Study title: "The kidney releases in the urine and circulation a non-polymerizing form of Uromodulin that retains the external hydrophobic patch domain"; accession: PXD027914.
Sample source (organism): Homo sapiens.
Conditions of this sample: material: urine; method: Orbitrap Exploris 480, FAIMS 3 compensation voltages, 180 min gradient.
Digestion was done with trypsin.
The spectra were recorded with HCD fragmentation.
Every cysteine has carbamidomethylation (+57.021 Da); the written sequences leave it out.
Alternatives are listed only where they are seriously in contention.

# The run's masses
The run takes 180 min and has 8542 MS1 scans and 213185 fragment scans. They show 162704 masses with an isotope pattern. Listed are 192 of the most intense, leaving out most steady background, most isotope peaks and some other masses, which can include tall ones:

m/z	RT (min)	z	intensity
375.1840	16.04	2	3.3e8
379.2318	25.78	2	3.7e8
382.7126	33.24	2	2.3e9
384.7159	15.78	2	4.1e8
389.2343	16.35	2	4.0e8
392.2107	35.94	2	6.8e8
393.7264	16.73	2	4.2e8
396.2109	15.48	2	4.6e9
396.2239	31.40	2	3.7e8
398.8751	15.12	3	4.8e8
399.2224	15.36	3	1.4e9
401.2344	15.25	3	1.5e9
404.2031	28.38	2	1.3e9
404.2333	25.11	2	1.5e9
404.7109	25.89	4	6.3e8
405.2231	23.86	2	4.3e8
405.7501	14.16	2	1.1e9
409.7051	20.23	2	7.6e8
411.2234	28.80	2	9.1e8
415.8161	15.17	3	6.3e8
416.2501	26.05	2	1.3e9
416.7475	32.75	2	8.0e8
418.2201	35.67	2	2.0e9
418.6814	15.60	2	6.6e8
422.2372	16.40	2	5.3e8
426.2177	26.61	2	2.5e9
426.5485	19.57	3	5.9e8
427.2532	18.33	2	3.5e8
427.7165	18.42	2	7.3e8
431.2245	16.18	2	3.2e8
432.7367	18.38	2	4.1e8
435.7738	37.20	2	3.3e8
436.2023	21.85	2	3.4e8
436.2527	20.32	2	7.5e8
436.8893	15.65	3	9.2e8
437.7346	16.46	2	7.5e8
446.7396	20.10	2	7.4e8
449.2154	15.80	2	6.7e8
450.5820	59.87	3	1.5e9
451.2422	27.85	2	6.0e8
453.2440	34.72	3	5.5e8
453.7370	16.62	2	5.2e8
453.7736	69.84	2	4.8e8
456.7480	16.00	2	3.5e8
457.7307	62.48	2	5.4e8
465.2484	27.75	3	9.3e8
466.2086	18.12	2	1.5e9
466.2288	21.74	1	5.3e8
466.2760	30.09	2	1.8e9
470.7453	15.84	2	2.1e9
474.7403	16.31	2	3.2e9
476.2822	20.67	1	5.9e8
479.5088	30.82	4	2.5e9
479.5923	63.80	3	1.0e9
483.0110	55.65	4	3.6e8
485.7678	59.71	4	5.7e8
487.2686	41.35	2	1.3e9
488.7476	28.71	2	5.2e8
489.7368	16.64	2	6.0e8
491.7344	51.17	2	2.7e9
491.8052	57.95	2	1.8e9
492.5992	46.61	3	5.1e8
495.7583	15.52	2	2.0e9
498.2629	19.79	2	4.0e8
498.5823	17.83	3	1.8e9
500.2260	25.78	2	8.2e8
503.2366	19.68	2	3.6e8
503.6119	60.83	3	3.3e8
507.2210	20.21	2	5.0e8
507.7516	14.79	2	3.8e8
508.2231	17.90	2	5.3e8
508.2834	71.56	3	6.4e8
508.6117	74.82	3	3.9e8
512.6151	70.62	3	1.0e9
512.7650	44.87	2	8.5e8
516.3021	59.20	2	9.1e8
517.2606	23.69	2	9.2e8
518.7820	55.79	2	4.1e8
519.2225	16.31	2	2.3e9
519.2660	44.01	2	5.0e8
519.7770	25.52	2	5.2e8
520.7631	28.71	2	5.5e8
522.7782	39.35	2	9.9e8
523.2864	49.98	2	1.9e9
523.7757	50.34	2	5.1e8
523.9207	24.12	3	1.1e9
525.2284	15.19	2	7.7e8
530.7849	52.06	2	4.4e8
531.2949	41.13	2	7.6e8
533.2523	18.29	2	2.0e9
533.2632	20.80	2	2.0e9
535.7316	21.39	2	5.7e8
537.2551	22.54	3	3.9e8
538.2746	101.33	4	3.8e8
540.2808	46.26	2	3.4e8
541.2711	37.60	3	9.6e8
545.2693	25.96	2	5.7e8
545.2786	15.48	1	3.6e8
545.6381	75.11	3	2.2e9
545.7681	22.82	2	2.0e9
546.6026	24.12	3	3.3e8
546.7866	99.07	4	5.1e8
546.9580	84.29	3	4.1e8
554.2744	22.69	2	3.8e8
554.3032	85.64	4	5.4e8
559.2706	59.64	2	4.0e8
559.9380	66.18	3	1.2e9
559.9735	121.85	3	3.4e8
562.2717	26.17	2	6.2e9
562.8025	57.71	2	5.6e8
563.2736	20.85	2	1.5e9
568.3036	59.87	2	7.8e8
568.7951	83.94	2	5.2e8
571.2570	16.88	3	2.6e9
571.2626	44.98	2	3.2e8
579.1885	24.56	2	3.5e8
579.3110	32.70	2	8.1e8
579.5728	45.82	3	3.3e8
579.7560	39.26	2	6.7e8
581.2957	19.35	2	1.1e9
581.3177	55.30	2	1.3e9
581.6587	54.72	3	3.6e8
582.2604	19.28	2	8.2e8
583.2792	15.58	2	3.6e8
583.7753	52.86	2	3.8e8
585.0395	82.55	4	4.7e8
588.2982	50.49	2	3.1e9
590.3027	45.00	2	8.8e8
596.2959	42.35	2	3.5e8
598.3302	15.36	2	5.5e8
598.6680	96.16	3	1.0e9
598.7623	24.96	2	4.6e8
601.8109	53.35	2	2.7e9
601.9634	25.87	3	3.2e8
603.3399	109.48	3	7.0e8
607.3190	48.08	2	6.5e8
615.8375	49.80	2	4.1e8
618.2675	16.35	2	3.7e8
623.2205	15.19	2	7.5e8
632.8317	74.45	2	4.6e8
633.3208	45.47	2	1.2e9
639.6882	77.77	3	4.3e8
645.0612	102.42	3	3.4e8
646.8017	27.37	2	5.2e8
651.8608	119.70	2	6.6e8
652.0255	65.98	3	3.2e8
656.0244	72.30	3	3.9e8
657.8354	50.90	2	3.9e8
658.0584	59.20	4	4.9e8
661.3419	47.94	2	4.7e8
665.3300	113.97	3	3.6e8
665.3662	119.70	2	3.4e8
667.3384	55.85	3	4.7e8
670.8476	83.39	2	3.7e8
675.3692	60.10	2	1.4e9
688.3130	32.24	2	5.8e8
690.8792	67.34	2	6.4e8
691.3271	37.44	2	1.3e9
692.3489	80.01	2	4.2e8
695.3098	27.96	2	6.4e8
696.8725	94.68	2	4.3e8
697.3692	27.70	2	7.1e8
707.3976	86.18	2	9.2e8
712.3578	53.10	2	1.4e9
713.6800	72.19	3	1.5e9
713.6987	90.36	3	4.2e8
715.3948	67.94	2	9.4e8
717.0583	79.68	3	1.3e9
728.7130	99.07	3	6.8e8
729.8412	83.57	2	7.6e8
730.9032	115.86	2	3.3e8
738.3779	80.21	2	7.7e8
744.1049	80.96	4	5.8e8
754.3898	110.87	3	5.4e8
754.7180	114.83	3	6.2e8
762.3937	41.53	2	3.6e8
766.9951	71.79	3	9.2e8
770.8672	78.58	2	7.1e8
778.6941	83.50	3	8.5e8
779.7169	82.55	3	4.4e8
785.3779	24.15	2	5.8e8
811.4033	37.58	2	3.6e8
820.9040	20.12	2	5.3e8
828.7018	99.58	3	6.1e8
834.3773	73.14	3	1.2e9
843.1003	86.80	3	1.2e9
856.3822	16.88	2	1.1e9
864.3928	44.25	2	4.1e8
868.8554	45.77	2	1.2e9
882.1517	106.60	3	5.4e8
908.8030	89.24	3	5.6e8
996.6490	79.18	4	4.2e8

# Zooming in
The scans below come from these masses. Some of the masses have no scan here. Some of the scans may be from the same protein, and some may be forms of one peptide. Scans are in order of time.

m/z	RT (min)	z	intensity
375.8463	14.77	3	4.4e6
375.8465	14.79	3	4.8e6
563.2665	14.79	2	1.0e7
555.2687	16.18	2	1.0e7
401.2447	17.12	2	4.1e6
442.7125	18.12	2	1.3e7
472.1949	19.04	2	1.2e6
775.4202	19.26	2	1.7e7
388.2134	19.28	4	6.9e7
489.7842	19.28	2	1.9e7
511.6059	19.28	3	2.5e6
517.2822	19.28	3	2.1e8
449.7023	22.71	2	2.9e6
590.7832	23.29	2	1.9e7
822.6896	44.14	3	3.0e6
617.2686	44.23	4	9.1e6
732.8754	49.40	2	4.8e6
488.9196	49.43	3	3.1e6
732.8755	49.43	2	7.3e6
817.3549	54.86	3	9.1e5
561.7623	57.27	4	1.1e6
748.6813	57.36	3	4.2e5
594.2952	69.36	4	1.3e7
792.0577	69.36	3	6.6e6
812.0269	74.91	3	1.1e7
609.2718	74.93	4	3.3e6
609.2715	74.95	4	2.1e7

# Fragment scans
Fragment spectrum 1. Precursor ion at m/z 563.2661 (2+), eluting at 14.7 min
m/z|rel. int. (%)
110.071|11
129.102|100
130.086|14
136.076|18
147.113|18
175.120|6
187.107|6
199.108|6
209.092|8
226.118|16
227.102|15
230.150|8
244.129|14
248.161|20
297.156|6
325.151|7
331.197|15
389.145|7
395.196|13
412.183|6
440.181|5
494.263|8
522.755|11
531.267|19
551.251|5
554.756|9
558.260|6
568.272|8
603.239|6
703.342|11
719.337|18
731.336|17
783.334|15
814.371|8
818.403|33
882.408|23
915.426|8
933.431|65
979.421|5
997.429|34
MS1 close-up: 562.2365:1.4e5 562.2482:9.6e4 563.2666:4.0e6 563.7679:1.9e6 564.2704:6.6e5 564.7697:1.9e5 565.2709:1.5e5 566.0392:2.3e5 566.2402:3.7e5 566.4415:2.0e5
Match: KDVD[Dehydrated]GAYM[Oxidation]TK (confidence 85%)
Marked peaks:
ion	m/z
y1 +K	147.113
y2 +T	248.161
y3 +M[Oxidation]	395.196
y4 +Y	558.260
y7 +D[Dehydrated]GA	783.334
y8 +V	882.408
y9 +D	997.429
b2 +KD	244.129
b6	568.272
b7 +Y	731.336
b9 +M[Oxidation]T	979.421
y1-H2O	129.102
y1-NH3	130.086
y2-H2O	230.150
y3-CH4SO	331.197
y4-CH4SO	494.263
y7-CH4SO	719.337
y8-CH4SO	818.403
y9-CH4SO	933.431
b2-H2O	226.118
b2-NH3	227.102
b6-NH3	551.251
b8-CH4SO	814.371
b9-CH4SO	915.426
a7	703.342
parent-CH4SO^2+	531.267
parent-NH3^2+	554.756
int. VD[Dehydrated]GA	325.151
int. D[Dehydrated]GAY	389.145
Y immonium	136.076

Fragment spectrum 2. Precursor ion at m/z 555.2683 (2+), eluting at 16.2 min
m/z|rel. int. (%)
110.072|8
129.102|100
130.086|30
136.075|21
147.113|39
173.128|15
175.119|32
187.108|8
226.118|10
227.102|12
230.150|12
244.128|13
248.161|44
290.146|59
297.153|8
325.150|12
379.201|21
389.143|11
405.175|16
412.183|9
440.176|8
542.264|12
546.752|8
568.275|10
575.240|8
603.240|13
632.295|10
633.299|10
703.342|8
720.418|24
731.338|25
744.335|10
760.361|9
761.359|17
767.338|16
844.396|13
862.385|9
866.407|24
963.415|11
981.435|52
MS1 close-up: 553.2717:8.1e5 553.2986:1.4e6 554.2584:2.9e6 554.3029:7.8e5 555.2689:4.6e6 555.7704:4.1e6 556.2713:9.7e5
Against scan 1, the neutral mass is about 16.00 Da lighter. The peaks in common include that scan's b2, b6, b7, y1 and y2. Moved by the same mass: that scan's b9 to 963.415, y3 to 379.201, y4 to 542.264, y7 to 767.338, y8 to 866.407.
Match: KDVD[Dehydrated]GAYMTK (confidence 85%)
Marked peaks:
ion	m/z
y1 +K	147.113
y2 +T	248.161
y3 +M	379.201
y4 +Y	542.264
y7 +D[Dehydrated]GA	767.338
y8 +V	866.407
y9 +D	981.435
b2 +KD	244.128
b6	568.275
b7 +Y	731.338
b8 +M	862.385
b9 +T	963.415
y1-H2O	129.102
y1-NH3	130.086
y2-H2O	230.150
b2-H2O	226.118
b2-NH3	227.102
a7	703.342
parent-NH3^2+	546.752
int. VD[Dehydrated]GA	325.150
int. D[Dehydrated]GAY	389.143
Y immonium	136.075

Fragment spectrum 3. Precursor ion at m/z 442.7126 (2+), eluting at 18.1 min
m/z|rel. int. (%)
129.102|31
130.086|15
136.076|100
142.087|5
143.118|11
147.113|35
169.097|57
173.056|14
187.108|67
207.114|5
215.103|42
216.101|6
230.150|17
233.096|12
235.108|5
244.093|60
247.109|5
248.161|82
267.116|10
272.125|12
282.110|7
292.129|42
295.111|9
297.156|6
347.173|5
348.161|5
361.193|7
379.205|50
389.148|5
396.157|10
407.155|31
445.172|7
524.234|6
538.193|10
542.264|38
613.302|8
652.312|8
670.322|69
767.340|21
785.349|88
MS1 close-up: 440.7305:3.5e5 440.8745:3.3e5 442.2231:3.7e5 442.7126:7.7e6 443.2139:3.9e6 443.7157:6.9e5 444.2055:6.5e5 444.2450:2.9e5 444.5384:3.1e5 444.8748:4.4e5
Against scan 2, this peptide measures about 225.11 Da lighter. Shared peaks include scan 2's y1, y2, y3 and y4.
Match: VDGAYMTK (confidence 99%)
Marked peaks:
ion	m/z
y1 +K	147.113
y2 +T	248.161
y3 +M	379.205
y4 +Y	542.264
y5 +A	613.302
y6 +G	670.322
y7 +D	785.349
b2 +VD	215.103
b3 +G	272.125
y1-H2O	129.102
y1-NH3	130.086
y2-H2O	230.150
y3-H2O	361.193
y6-H2O	652.312
y7-H2O	767.340
a2	187.108
int. DG	173.056
int. AY-CO	207.114
int. MT	233.096
int. AY	235.108
int. DGA	244.093
int. YM-CO	267.116
int. GAY	292.129
int. YM	295.111
int. YMT	396.157
int. DGAY	407.155
Y immonium	136.076

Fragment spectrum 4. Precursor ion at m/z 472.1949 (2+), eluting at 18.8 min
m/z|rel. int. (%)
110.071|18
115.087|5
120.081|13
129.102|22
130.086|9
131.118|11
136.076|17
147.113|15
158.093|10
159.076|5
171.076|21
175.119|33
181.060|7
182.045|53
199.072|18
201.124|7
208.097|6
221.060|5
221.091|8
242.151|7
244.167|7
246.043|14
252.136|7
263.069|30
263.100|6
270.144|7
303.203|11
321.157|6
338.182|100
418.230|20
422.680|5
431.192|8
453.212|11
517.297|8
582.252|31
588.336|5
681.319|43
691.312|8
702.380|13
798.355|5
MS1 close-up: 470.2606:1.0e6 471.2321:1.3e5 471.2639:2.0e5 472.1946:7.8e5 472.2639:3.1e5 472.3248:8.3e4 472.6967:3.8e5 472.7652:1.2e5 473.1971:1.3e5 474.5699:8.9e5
Match: DM[Oxidation]VEDYR (confidence 99%)
Marked peaks:
ion	m/z
y1 +R	175.119
y2 +Y	338.182
y3 +D	453.212
y4 +E	582.252
y5 +V	681.319
b2 +DM[Oxidation]	263.069
y1-NH3	158.093
y2-NH3	321.157
b2-CH4SO	199.072
Y immonium	136.076

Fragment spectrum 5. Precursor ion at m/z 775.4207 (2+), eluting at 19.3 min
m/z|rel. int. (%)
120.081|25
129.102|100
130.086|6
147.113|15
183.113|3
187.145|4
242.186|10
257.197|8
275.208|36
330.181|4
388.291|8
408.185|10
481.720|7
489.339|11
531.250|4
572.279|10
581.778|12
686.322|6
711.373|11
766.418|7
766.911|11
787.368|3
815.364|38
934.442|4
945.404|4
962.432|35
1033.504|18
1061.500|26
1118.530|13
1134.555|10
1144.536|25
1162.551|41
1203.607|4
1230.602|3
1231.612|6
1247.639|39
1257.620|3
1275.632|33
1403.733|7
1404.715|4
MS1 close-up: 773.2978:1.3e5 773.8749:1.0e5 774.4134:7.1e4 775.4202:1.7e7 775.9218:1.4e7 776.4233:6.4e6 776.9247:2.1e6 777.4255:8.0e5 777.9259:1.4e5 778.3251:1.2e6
Match: RTNAENEFVTIKK (confidence 99%)
Marked peaks:
ion	m/z
y1 +K	147.113
y2 +K	275.208
y3 +I	388.291
y4 +T	489.339
b5	572.279
b6 +N	686.322
b7 +E	815.364
b7^2+	408.185
b8 +F	962.432
b8^2+	481.720
b9 +V	1061.500
b9^2+	531.250
b10 +T	1162.551
b10^2+	581.778
b11 +I	1275.632
b12 +K	1403.733
y1-H2O	129.102
y1-NH3	130.086
y2-H2O	257.197
b8-NH3	945.404
b10-H2O	1144.536
b11-H2O	1257.620
a7	787.368
a8	934.442
a9	1033.504
a10	1134.555
a11	1247.639
parent-H2O^2+	766.418
parent-NH3^2+	766.911
int. IK	242.186
F immonium	120.081

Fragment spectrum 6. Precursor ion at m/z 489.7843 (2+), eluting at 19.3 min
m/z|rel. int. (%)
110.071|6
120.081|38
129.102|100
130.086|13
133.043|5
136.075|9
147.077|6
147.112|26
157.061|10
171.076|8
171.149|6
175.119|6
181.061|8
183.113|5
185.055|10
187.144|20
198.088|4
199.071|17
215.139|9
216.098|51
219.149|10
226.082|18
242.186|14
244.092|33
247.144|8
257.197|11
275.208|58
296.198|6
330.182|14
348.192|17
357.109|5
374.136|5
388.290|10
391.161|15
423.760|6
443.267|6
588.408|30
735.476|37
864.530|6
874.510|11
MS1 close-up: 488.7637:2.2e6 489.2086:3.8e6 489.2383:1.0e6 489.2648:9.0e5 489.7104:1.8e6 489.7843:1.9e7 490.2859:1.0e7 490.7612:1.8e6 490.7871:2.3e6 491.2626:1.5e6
Match: NEFVTLKK (confidence 50%); NEFVTIKK (confidence 50%)
The I/L forms fit the peaks equally well.
Marked peaks (top candidate):
ion	m/z
y1 +K	147.112
y2 +K	275.208
y3 +L	388.290
y5 +VT	588.408
y6 +F	735.476
b2 +NE	244.092
b3 +F	391.161
y1-H2O	129.102
y1-NH3	130.086
y2-H2O	257.197
y7-H2O^2+	423.760
b2-H2O	226.082
b3-NH3	374.136
a2	216.098
int. TL-CO	187.144
int. TL	215.139
int. FV-CO	219.149
int. LK	242.186
int. FV	247.144
int. FVT-H2O	330.182
int. FVT	348.192
F immonium	120.081

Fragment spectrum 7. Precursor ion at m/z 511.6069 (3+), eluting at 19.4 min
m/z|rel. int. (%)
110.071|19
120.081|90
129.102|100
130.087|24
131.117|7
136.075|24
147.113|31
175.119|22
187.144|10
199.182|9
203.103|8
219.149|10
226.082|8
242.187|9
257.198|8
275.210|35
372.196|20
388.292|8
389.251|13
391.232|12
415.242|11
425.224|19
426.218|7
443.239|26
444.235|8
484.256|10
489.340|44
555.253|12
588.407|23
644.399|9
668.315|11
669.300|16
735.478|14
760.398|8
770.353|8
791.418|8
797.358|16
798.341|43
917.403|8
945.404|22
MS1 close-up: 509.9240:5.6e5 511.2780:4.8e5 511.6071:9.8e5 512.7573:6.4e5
Match: RTNAEN[Ammonia-loss]EFVTIKK (confidence 45%); RTN[Ammonia-loss]AENEFVTIKK (confidence 15%)
The doubt is over which residue is modified.
Marked peaks (top candidate):
ion	m/z
y1 +K	147.113
y2 +K	275.210
y3 +I	388.292
y4 +T	489.340
y5 +V	588.407
y6 +F	735.478
b3 +RTN	372.196
b4 +A	443.239
b6 +EN[Ammonia-loss]	669.300
b7 +E	798.341
b8 +F	945.404
y1-H2O	129.102
y1-NH3	130.087
y2-H2O	257.198
b4-H2O	425.224
b4-NH3	426.218
b5-NH3	555.253
a4	415.242
int. IK	242.187
F immonium	120.081

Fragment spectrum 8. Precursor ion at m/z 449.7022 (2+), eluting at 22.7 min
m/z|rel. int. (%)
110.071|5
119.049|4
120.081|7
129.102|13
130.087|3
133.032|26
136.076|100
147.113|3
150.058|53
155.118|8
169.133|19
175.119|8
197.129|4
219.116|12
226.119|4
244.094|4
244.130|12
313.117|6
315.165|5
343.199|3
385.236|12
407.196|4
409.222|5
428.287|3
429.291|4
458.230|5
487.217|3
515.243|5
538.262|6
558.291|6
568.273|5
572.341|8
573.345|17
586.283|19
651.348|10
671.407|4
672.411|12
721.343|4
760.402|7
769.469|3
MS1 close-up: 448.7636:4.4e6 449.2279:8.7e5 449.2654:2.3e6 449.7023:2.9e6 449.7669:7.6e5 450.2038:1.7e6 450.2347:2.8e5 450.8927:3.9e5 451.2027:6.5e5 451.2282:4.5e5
Match: KDVDGAYM (confidence 99%)
Marked peaks:
ion	m/z
y1 +M	150.058
y2 +Y	313.117
b2 +KD	244.130
b3 +V	343.199
b4 +D	458.230
b5 +G	515.243
b6 +A	586.283
b2-H2O	226.119
b6-H2O	568.273
a6	558.291
int. DGA	244.094
Y immonium	136.076

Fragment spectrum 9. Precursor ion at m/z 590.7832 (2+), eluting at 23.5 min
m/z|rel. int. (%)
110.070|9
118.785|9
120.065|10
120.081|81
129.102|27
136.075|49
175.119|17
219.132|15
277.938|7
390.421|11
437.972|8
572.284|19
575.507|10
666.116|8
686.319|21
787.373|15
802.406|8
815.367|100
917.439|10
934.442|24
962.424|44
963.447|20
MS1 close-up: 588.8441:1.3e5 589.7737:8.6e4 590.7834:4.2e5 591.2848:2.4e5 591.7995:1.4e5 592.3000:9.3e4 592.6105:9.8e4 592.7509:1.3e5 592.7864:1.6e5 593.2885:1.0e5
Compared with scan 5, the neutral mass is about 369.28 Da lighter. Recurring here: scan 5's b5, b6, b7 and b8. Shifted by that mass: that scan's y4 to 120.065 (y1 here).
Match: RTNAENEFVT (confidence 99%)
Marked peaks:
ion	m/z
y1 +T	120.065
y2 +V	219.132
b5	572.284
b6 +N	686.319
b7 +E	815.367
b8 +F	962.424
F immonium	120.081

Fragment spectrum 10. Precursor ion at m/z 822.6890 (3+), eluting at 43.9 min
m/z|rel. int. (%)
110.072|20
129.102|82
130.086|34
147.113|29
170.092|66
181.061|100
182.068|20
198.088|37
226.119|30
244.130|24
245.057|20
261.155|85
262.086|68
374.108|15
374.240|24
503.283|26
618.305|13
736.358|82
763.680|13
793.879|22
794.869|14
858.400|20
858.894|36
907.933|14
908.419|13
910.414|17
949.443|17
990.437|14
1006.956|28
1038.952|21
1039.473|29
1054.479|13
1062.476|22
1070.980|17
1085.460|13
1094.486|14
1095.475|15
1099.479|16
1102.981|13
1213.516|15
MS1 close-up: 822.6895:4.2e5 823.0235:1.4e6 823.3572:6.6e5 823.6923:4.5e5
Match: NM[Oxidation]QDM[Oxidation]VEDYRNKYEDEINK (confidence 99%)
Marked peaks:
ion	m/z
y1 +K	147.113
y2 +N	261.155
y3 +I	374.240
y4 +E	503.283
y5 +D	618.305
y7 +YE	910.414
y11^2+	736.358
y12^2+ +D	793.879
y13^2+ +E	858.400
y14^2+ +V	907.933
y16^2+ +DM[Oxidation]	1038.952
y17^2+ +Q	1102.981
b2 +NM[Oxidation]	262.086
y1-H2O	129.102
y1-NH3	130.086
y2-NH3	244.130
y17-NH3^2+	1094.486
b2-CH4SO	198.088
b2-NH3	245.057

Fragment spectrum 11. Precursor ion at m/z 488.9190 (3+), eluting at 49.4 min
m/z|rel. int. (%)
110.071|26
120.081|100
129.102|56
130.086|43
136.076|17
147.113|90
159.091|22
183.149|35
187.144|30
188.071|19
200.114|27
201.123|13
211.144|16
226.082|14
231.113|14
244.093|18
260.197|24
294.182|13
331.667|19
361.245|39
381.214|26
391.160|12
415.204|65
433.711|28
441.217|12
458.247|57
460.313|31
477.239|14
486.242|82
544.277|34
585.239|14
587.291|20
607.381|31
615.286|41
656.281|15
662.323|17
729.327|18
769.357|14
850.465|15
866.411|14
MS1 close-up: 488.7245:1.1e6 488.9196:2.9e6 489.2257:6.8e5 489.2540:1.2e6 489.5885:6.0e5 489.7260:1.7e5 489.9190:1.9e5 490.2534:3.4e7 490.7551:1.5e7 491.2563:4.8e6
Match: [Carbamyl]-RTNAENEFVTIK (confidence 85%)
Marked peaks:
ion	m/z
y1 +K	147.113
y2 +I	260.197
y3 +T	361.245
y4 +V	460.313
y5 +F	607.381
y7 +NE	850.465
b1 +[Carbamyl]-R	200.114
b3 +TN	415.204
b4 +A	486.242
b5 +E	615.286
b6 +N	729.327
y1-H2O	129.102
y1-NH3	130.086
a4	458.247
a5	587.291
int. VT	201.123
int. EN-H2O	226.082
int. EN	244.093
int. NEF	391.160
F immonium	120.081

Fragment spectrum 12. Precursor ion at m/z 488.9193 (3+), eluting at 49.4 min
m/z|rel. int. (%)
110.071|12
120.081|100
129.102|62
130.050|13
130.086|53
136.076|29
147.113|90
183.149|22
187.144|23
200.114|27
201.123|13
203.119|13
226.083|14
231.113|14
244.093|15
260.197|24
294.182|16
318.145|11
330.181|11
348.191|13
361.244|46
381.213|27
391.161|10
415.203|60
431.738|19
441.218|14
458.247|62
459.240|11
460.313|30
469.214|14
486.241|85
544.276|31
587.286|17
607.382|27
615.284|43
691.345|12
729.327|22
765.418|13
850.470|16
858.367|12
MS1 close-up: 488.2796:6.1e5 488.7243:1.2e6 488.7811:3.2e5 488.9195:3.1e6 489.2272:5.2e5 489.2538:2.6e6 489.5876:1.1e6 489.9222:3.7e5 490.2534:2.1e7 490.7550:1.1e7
Same precursor as scan 11 and at about the same time. Shared peaks include that scan's b5, b6, y1, y2, y3, y4, y5 and y7.
Match: [Carbamyl]-RTNAENEFVTIK (confidence 90%)
Marked peaks:
ion	m/z
y1 +K	147.113
y2 +I	260.197
y3 +T	361.244
y4 +V	460.313
y5 +F	607.382
y7 +NE	850.470
b1 +[Carbamyl]-R	200.114
b3 +TN	415.203
b4 +A	486.241
b5 +E	615.284
b6 +N	729.327
b7 +E	858.367
y1-H2O	129.102
y1-NH3	130.086
b4-NH3	469.214
a4	458.247
a5	587.286
int. VT	201.123
int. EN-H2O	226.083
int. EN	244.093
int. FVT-H2O	330.181
int. FVT	348.191
int. NEF	391.161
F immonium	120.081

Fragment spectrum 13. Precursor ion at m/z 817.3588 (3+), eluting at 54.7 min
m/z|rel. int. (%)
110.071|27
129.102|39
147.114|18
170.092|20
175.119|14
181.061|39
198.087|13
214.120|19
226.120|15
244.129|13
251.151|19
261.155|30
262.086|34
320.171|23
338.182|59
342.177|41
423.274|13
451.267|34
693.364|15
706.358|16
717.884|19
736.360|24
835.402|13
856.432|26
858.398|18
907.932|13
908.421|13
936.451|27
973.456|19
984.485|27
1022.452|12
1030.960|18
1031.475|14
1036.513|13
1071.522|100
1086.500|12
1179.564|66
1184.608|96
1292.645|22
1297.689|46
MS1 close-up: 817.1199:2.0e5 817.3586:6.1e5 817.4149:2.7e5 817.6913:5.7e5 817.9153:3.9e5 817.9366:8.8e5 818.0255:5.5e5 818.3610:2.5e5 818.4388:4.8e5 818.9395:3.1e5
Relative to scan 10, the neutral mass is about 15.99 Da lighter. The peaks in common include that scan's b2, y1, y2, y11^2+, y13^2+ and y14^2+. Moved by the same mass, divided by the ion's charge: scan 10's y16^2+ to 1030.960.
Match: NM[Oxidation]QDMVEDYRNKYEDEINK (confidence 90%)
Marked peaks:
ion	m/z
y1 +K	147.114
y2 +N	261.155
y11^2+	736.360
y13^2+ +ED	858.398
y14^2+ +V	907.932
y15^2+ +M	973.456
y16^2+ +D	1030.960
b2 +NM[Oxidation]	262.086
y1-H2O	129.102
y2-NH3	244.129
y16-NH3^2+	1022.452
y17-NH3^2+	1086.500
b2-CH4SO	198.087
Probably mixed in: VNQIGSVTESIQACK, charge 2, m/z 817.41; its peaks: b2 214.120, b3 342.177, y6 706.358, y7 835.402, y8 936.451, y11 1179.564, y12 1292.645

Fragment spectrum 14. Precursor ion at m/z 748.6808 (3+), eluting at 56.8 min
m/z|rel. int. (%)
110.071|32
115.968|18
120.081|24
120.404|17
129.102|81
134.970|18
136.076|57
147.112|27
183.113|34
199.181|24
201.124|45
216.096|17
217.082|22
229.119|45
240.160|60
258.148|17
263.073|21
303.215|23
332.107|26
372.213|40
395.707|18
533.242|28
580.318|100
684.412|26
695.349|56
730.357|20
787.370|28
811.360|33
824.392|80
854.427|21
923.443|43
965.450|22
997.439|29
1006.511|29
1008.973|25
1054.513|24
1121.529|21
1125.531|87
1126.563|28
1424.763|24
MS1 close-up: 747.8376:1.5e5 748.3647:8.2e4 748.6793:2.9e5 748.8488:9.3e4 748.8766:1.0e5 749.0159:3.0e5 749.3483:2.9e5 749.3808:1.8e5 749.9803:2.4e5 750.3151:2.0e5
Match: LDSELKNM[Oxidation]QDMVEDYRNK (confidence 85%)
Marked peaks:
ion	m/z
y1 +K	147.112
y4 +YRN	580.318
y5 +D	695.349
y6 +E	824.392
y7 +V	923.443
y8 +M	1054.513
b2 +LD	229.119
y1-H2O	129.102
a2	201.124
int. DSE	332.107
Y immonium	136.076

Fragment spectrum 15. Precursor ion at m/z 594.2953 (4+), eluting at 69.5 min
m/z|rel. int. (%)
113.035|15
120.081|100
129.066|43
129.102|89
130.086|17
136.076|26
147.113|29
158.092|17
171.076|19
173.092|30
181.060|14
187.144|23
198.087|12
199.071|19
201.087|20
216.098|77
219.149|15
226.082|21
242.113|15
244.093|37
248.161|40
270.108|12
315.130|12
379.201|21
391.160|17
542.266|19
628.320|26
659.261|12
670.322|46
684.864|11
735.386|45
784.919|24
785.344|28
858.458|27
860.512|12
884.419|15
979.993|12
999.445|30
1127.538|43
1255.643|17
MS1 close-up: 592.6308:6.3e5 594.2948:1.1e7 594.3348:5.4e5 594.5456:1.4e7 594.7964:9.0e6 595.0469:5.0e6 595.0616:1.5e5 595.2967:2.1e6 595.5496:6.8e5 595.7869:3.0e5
Compared with scan 3, this peptide measures about 1489.74 Da heavier. Shared peaks include scan 3's y1, y2, y3, y4, y6 and y7.
Match: TNAENEFVTIKKDVDGAYMTK (confidence 99%)
Marked peaks:
ion	m/z
y1 +K	147.113
y2 +T	248.161
y3 +M	379.201
y4 +Y	542.266
y6 +GA	670.322
y7 +D	785.344
y8 +V	884.419
y9 +D	999.445
y10 +K	1127.538
y11 +K	1255.643
y11^2+	628.320
y12^2+ +I	684.864
y13^2+ +T	735.386
y14^2+ +V	784.919
y15^2+ +F	858.458
y17^2+ +NE	979.993
b2 +TN	216.098
b6	659.261
y1-H2O	129.102
y1-NH3	130.086
b2-H2O	198.087
b2-NH3	199.071
b3-NH3	270.108
int. GA	129.066
int. AE-CO	173.092
int. AE	201.087
int. EN-H2O	226.082
int. EN	244.093
int. NAE	315.130
int. NEF	391.160
F immonium	120.081
Y immonium	136.076

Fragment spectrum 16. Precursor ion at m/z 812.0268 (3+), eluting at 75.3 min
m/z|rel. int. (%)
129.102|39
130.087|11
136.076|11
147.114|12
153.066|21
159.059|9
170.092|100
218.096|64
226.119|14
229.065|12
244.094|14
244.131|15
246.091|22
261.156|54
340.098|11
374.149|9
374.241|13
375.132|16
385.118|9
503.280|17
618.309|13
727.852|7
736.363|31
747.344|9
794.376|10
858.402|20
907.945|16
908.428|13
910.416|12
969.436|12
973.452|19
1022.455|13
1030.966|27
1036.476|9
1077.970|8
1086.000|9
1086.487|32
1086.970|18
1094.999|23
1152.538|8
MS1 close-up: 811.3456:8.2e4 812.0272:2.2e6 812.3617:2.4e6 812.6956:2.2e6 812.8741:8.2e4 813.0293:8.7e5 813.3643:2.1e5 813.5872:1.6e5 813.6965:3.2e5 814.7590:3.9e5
Compared with scan 13, this peptide measures about 16.00 Da lighter. Recurring here: scan 13's y1, y2, y11^2+, y13^2+, y15^2+ and y16^2+. Moved by the same mass: scan 13's b2 to 246.091.
Match: NMQDMVEDYRNKYEDEINK (confidence 99%)
Marked peaks:
ion	m/z
y1 +K	147.114
y2 +N	261.156
y3 +I	374.241
y4 +E	503.280
y5 +D	618.309
y6 +E	747.344
y7 +Y	910.416
y11^2+	736.363
y13^2+ +ED	858.402
y15^2+ +MV	973.452
y16^2+ +D	1030.966
y17^2+ +Q	1094.999
b2 +NM	246.091
b3 +Q	374.149
y1-H2O	129.102
y1-NH3	130.087
y2-NH3	244.131
y11-NH3^2+	727.852
y16-NH3^2+	1022.455
y17-H2O^2+	1086.000
y17-NH3^2+	1086.487
b2-NH3	229.065
a2	218.096
int. QD	244.094
int. MQD	375.132
Y immonium	136.076

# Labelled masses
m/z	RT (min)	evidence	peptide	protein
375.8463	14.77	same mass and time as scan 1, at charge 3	KDVD[Dehydrated]GAYM[Oxidation]TK	KRT1 (or a close relative), a contaminant
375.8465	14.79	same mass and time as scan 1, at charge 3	KDVD[Dehydrated]GAYM[Oxidation]TK	KRT1 (or a close relative), a contaminant
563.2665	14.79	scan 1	KDVD[Dehydrated]GAYM[Oxidation]TK	KRT1 (or a close relative), a contaminant
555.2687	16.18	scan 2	KDVD[Dehydrated]GAYMTK	KRT1 (or a close relative), a contaminant
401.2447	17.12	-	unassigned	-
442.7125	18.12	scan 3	VDGAYMTK	KRT1 (or a close relative), a contaminant
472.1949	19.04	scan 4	DM[Oxidation]VEDYR	KRT1 (or a close relative), a contaminant
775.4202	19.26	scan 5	RTNAENEFVTIKK	KRT1 (or a close relative), a contaminant
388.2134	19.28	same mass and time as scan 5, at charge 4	RTNAENEFVTIKK	KRT1 (or a close relative), a contaminant
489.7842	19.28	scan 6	NEFVTLKK (I or L uncertain)	KRT1 (or a close relative), a contaminant
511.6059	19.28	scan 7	RTNAEN[Ammonia-loss]EFVTIKK (only a guess)	KRT1 (or a close relative), a contaminant, if the peptide is right
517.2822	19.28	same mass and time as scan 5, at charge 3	RTNAENEFVTIKK	KRT1 (or a close relative), a contaminant
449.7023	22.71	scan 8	KDVDGAYM	KRT1 (or a close relative), a contaminant
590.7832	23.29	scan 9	RTNAENEFVT	KRT1 (or a close relative), a contaminant
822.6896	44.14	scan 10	NM[Oxidation]QDM[Oxidation]VEDYRNKYEDEINK	KRT1 (or a close relative), a contaminant
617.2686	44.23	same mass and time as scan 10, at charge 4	NM[Oxidation]QDM[Oxidation]VEDYRNKYEDEINK	KRT1 (or a close relative), a contaminant
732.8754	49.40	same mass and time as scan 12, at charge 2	[Carbamyl]-RTNAENEFVTIK	KRT1 (or a close relative), a contaminant
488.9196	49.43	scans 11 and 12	[Carbamyl]-RTNAENEFVTIK	KRT1 (or a close relative), a contaminant
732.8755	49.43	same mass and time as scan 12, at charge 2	[Carbamyl]-RTNAENEFVTIK	KRT1 (or a close relative), a contaminant
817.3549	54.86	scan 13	NM[Oxidation]QDMVEDYRNKYEDEINK	KRT1 (or a close relative), a contaminant
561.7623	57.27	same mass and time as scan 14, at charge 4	LDSELKNM[Oxidation]QDMVEDYRNK	KRT1 (or a close relative), a contaminant
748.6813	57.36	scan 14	LDSELKNM[Oxidation]QDMVEDYRNK	KRT1 (or a close relative), a contaminant
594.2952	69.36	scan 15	TNAENEFVTIKKDVDGAYMTK	KRT1 (or a close relative), a contaminant
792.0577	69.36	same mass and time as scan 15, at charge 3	TNAENEFVTIKKDVDGAYMTK	KRT1 (or a close relative), a contaminant
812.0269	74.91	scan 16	NMQDMVEDYRNKYEDEINK	KRT1 (or a close relative), a contaminant
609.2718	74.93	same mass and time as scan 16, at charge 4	NMQDMVEDYRNKYEDEINK	KRT1 (or a close relative), a contaminant
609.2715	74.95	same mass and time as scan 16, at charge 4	NMQDMVEDYRNKYEDEINK	KRT1 (or a close relative), a contaminant

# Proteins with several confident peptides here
- Scans 1, 2, 3, 4, 5, 6, 8, 9, 10, 11, 12, 13, 14, 15 and 16: 11 peptides of Keratin, type II cytoskeletal 1 (KRT1, P04264), a common contaminant. These scans cover residues 252-298 of its 644 residues. 1 of the peptides could also come from a close relative. Scan 7 may belong here too.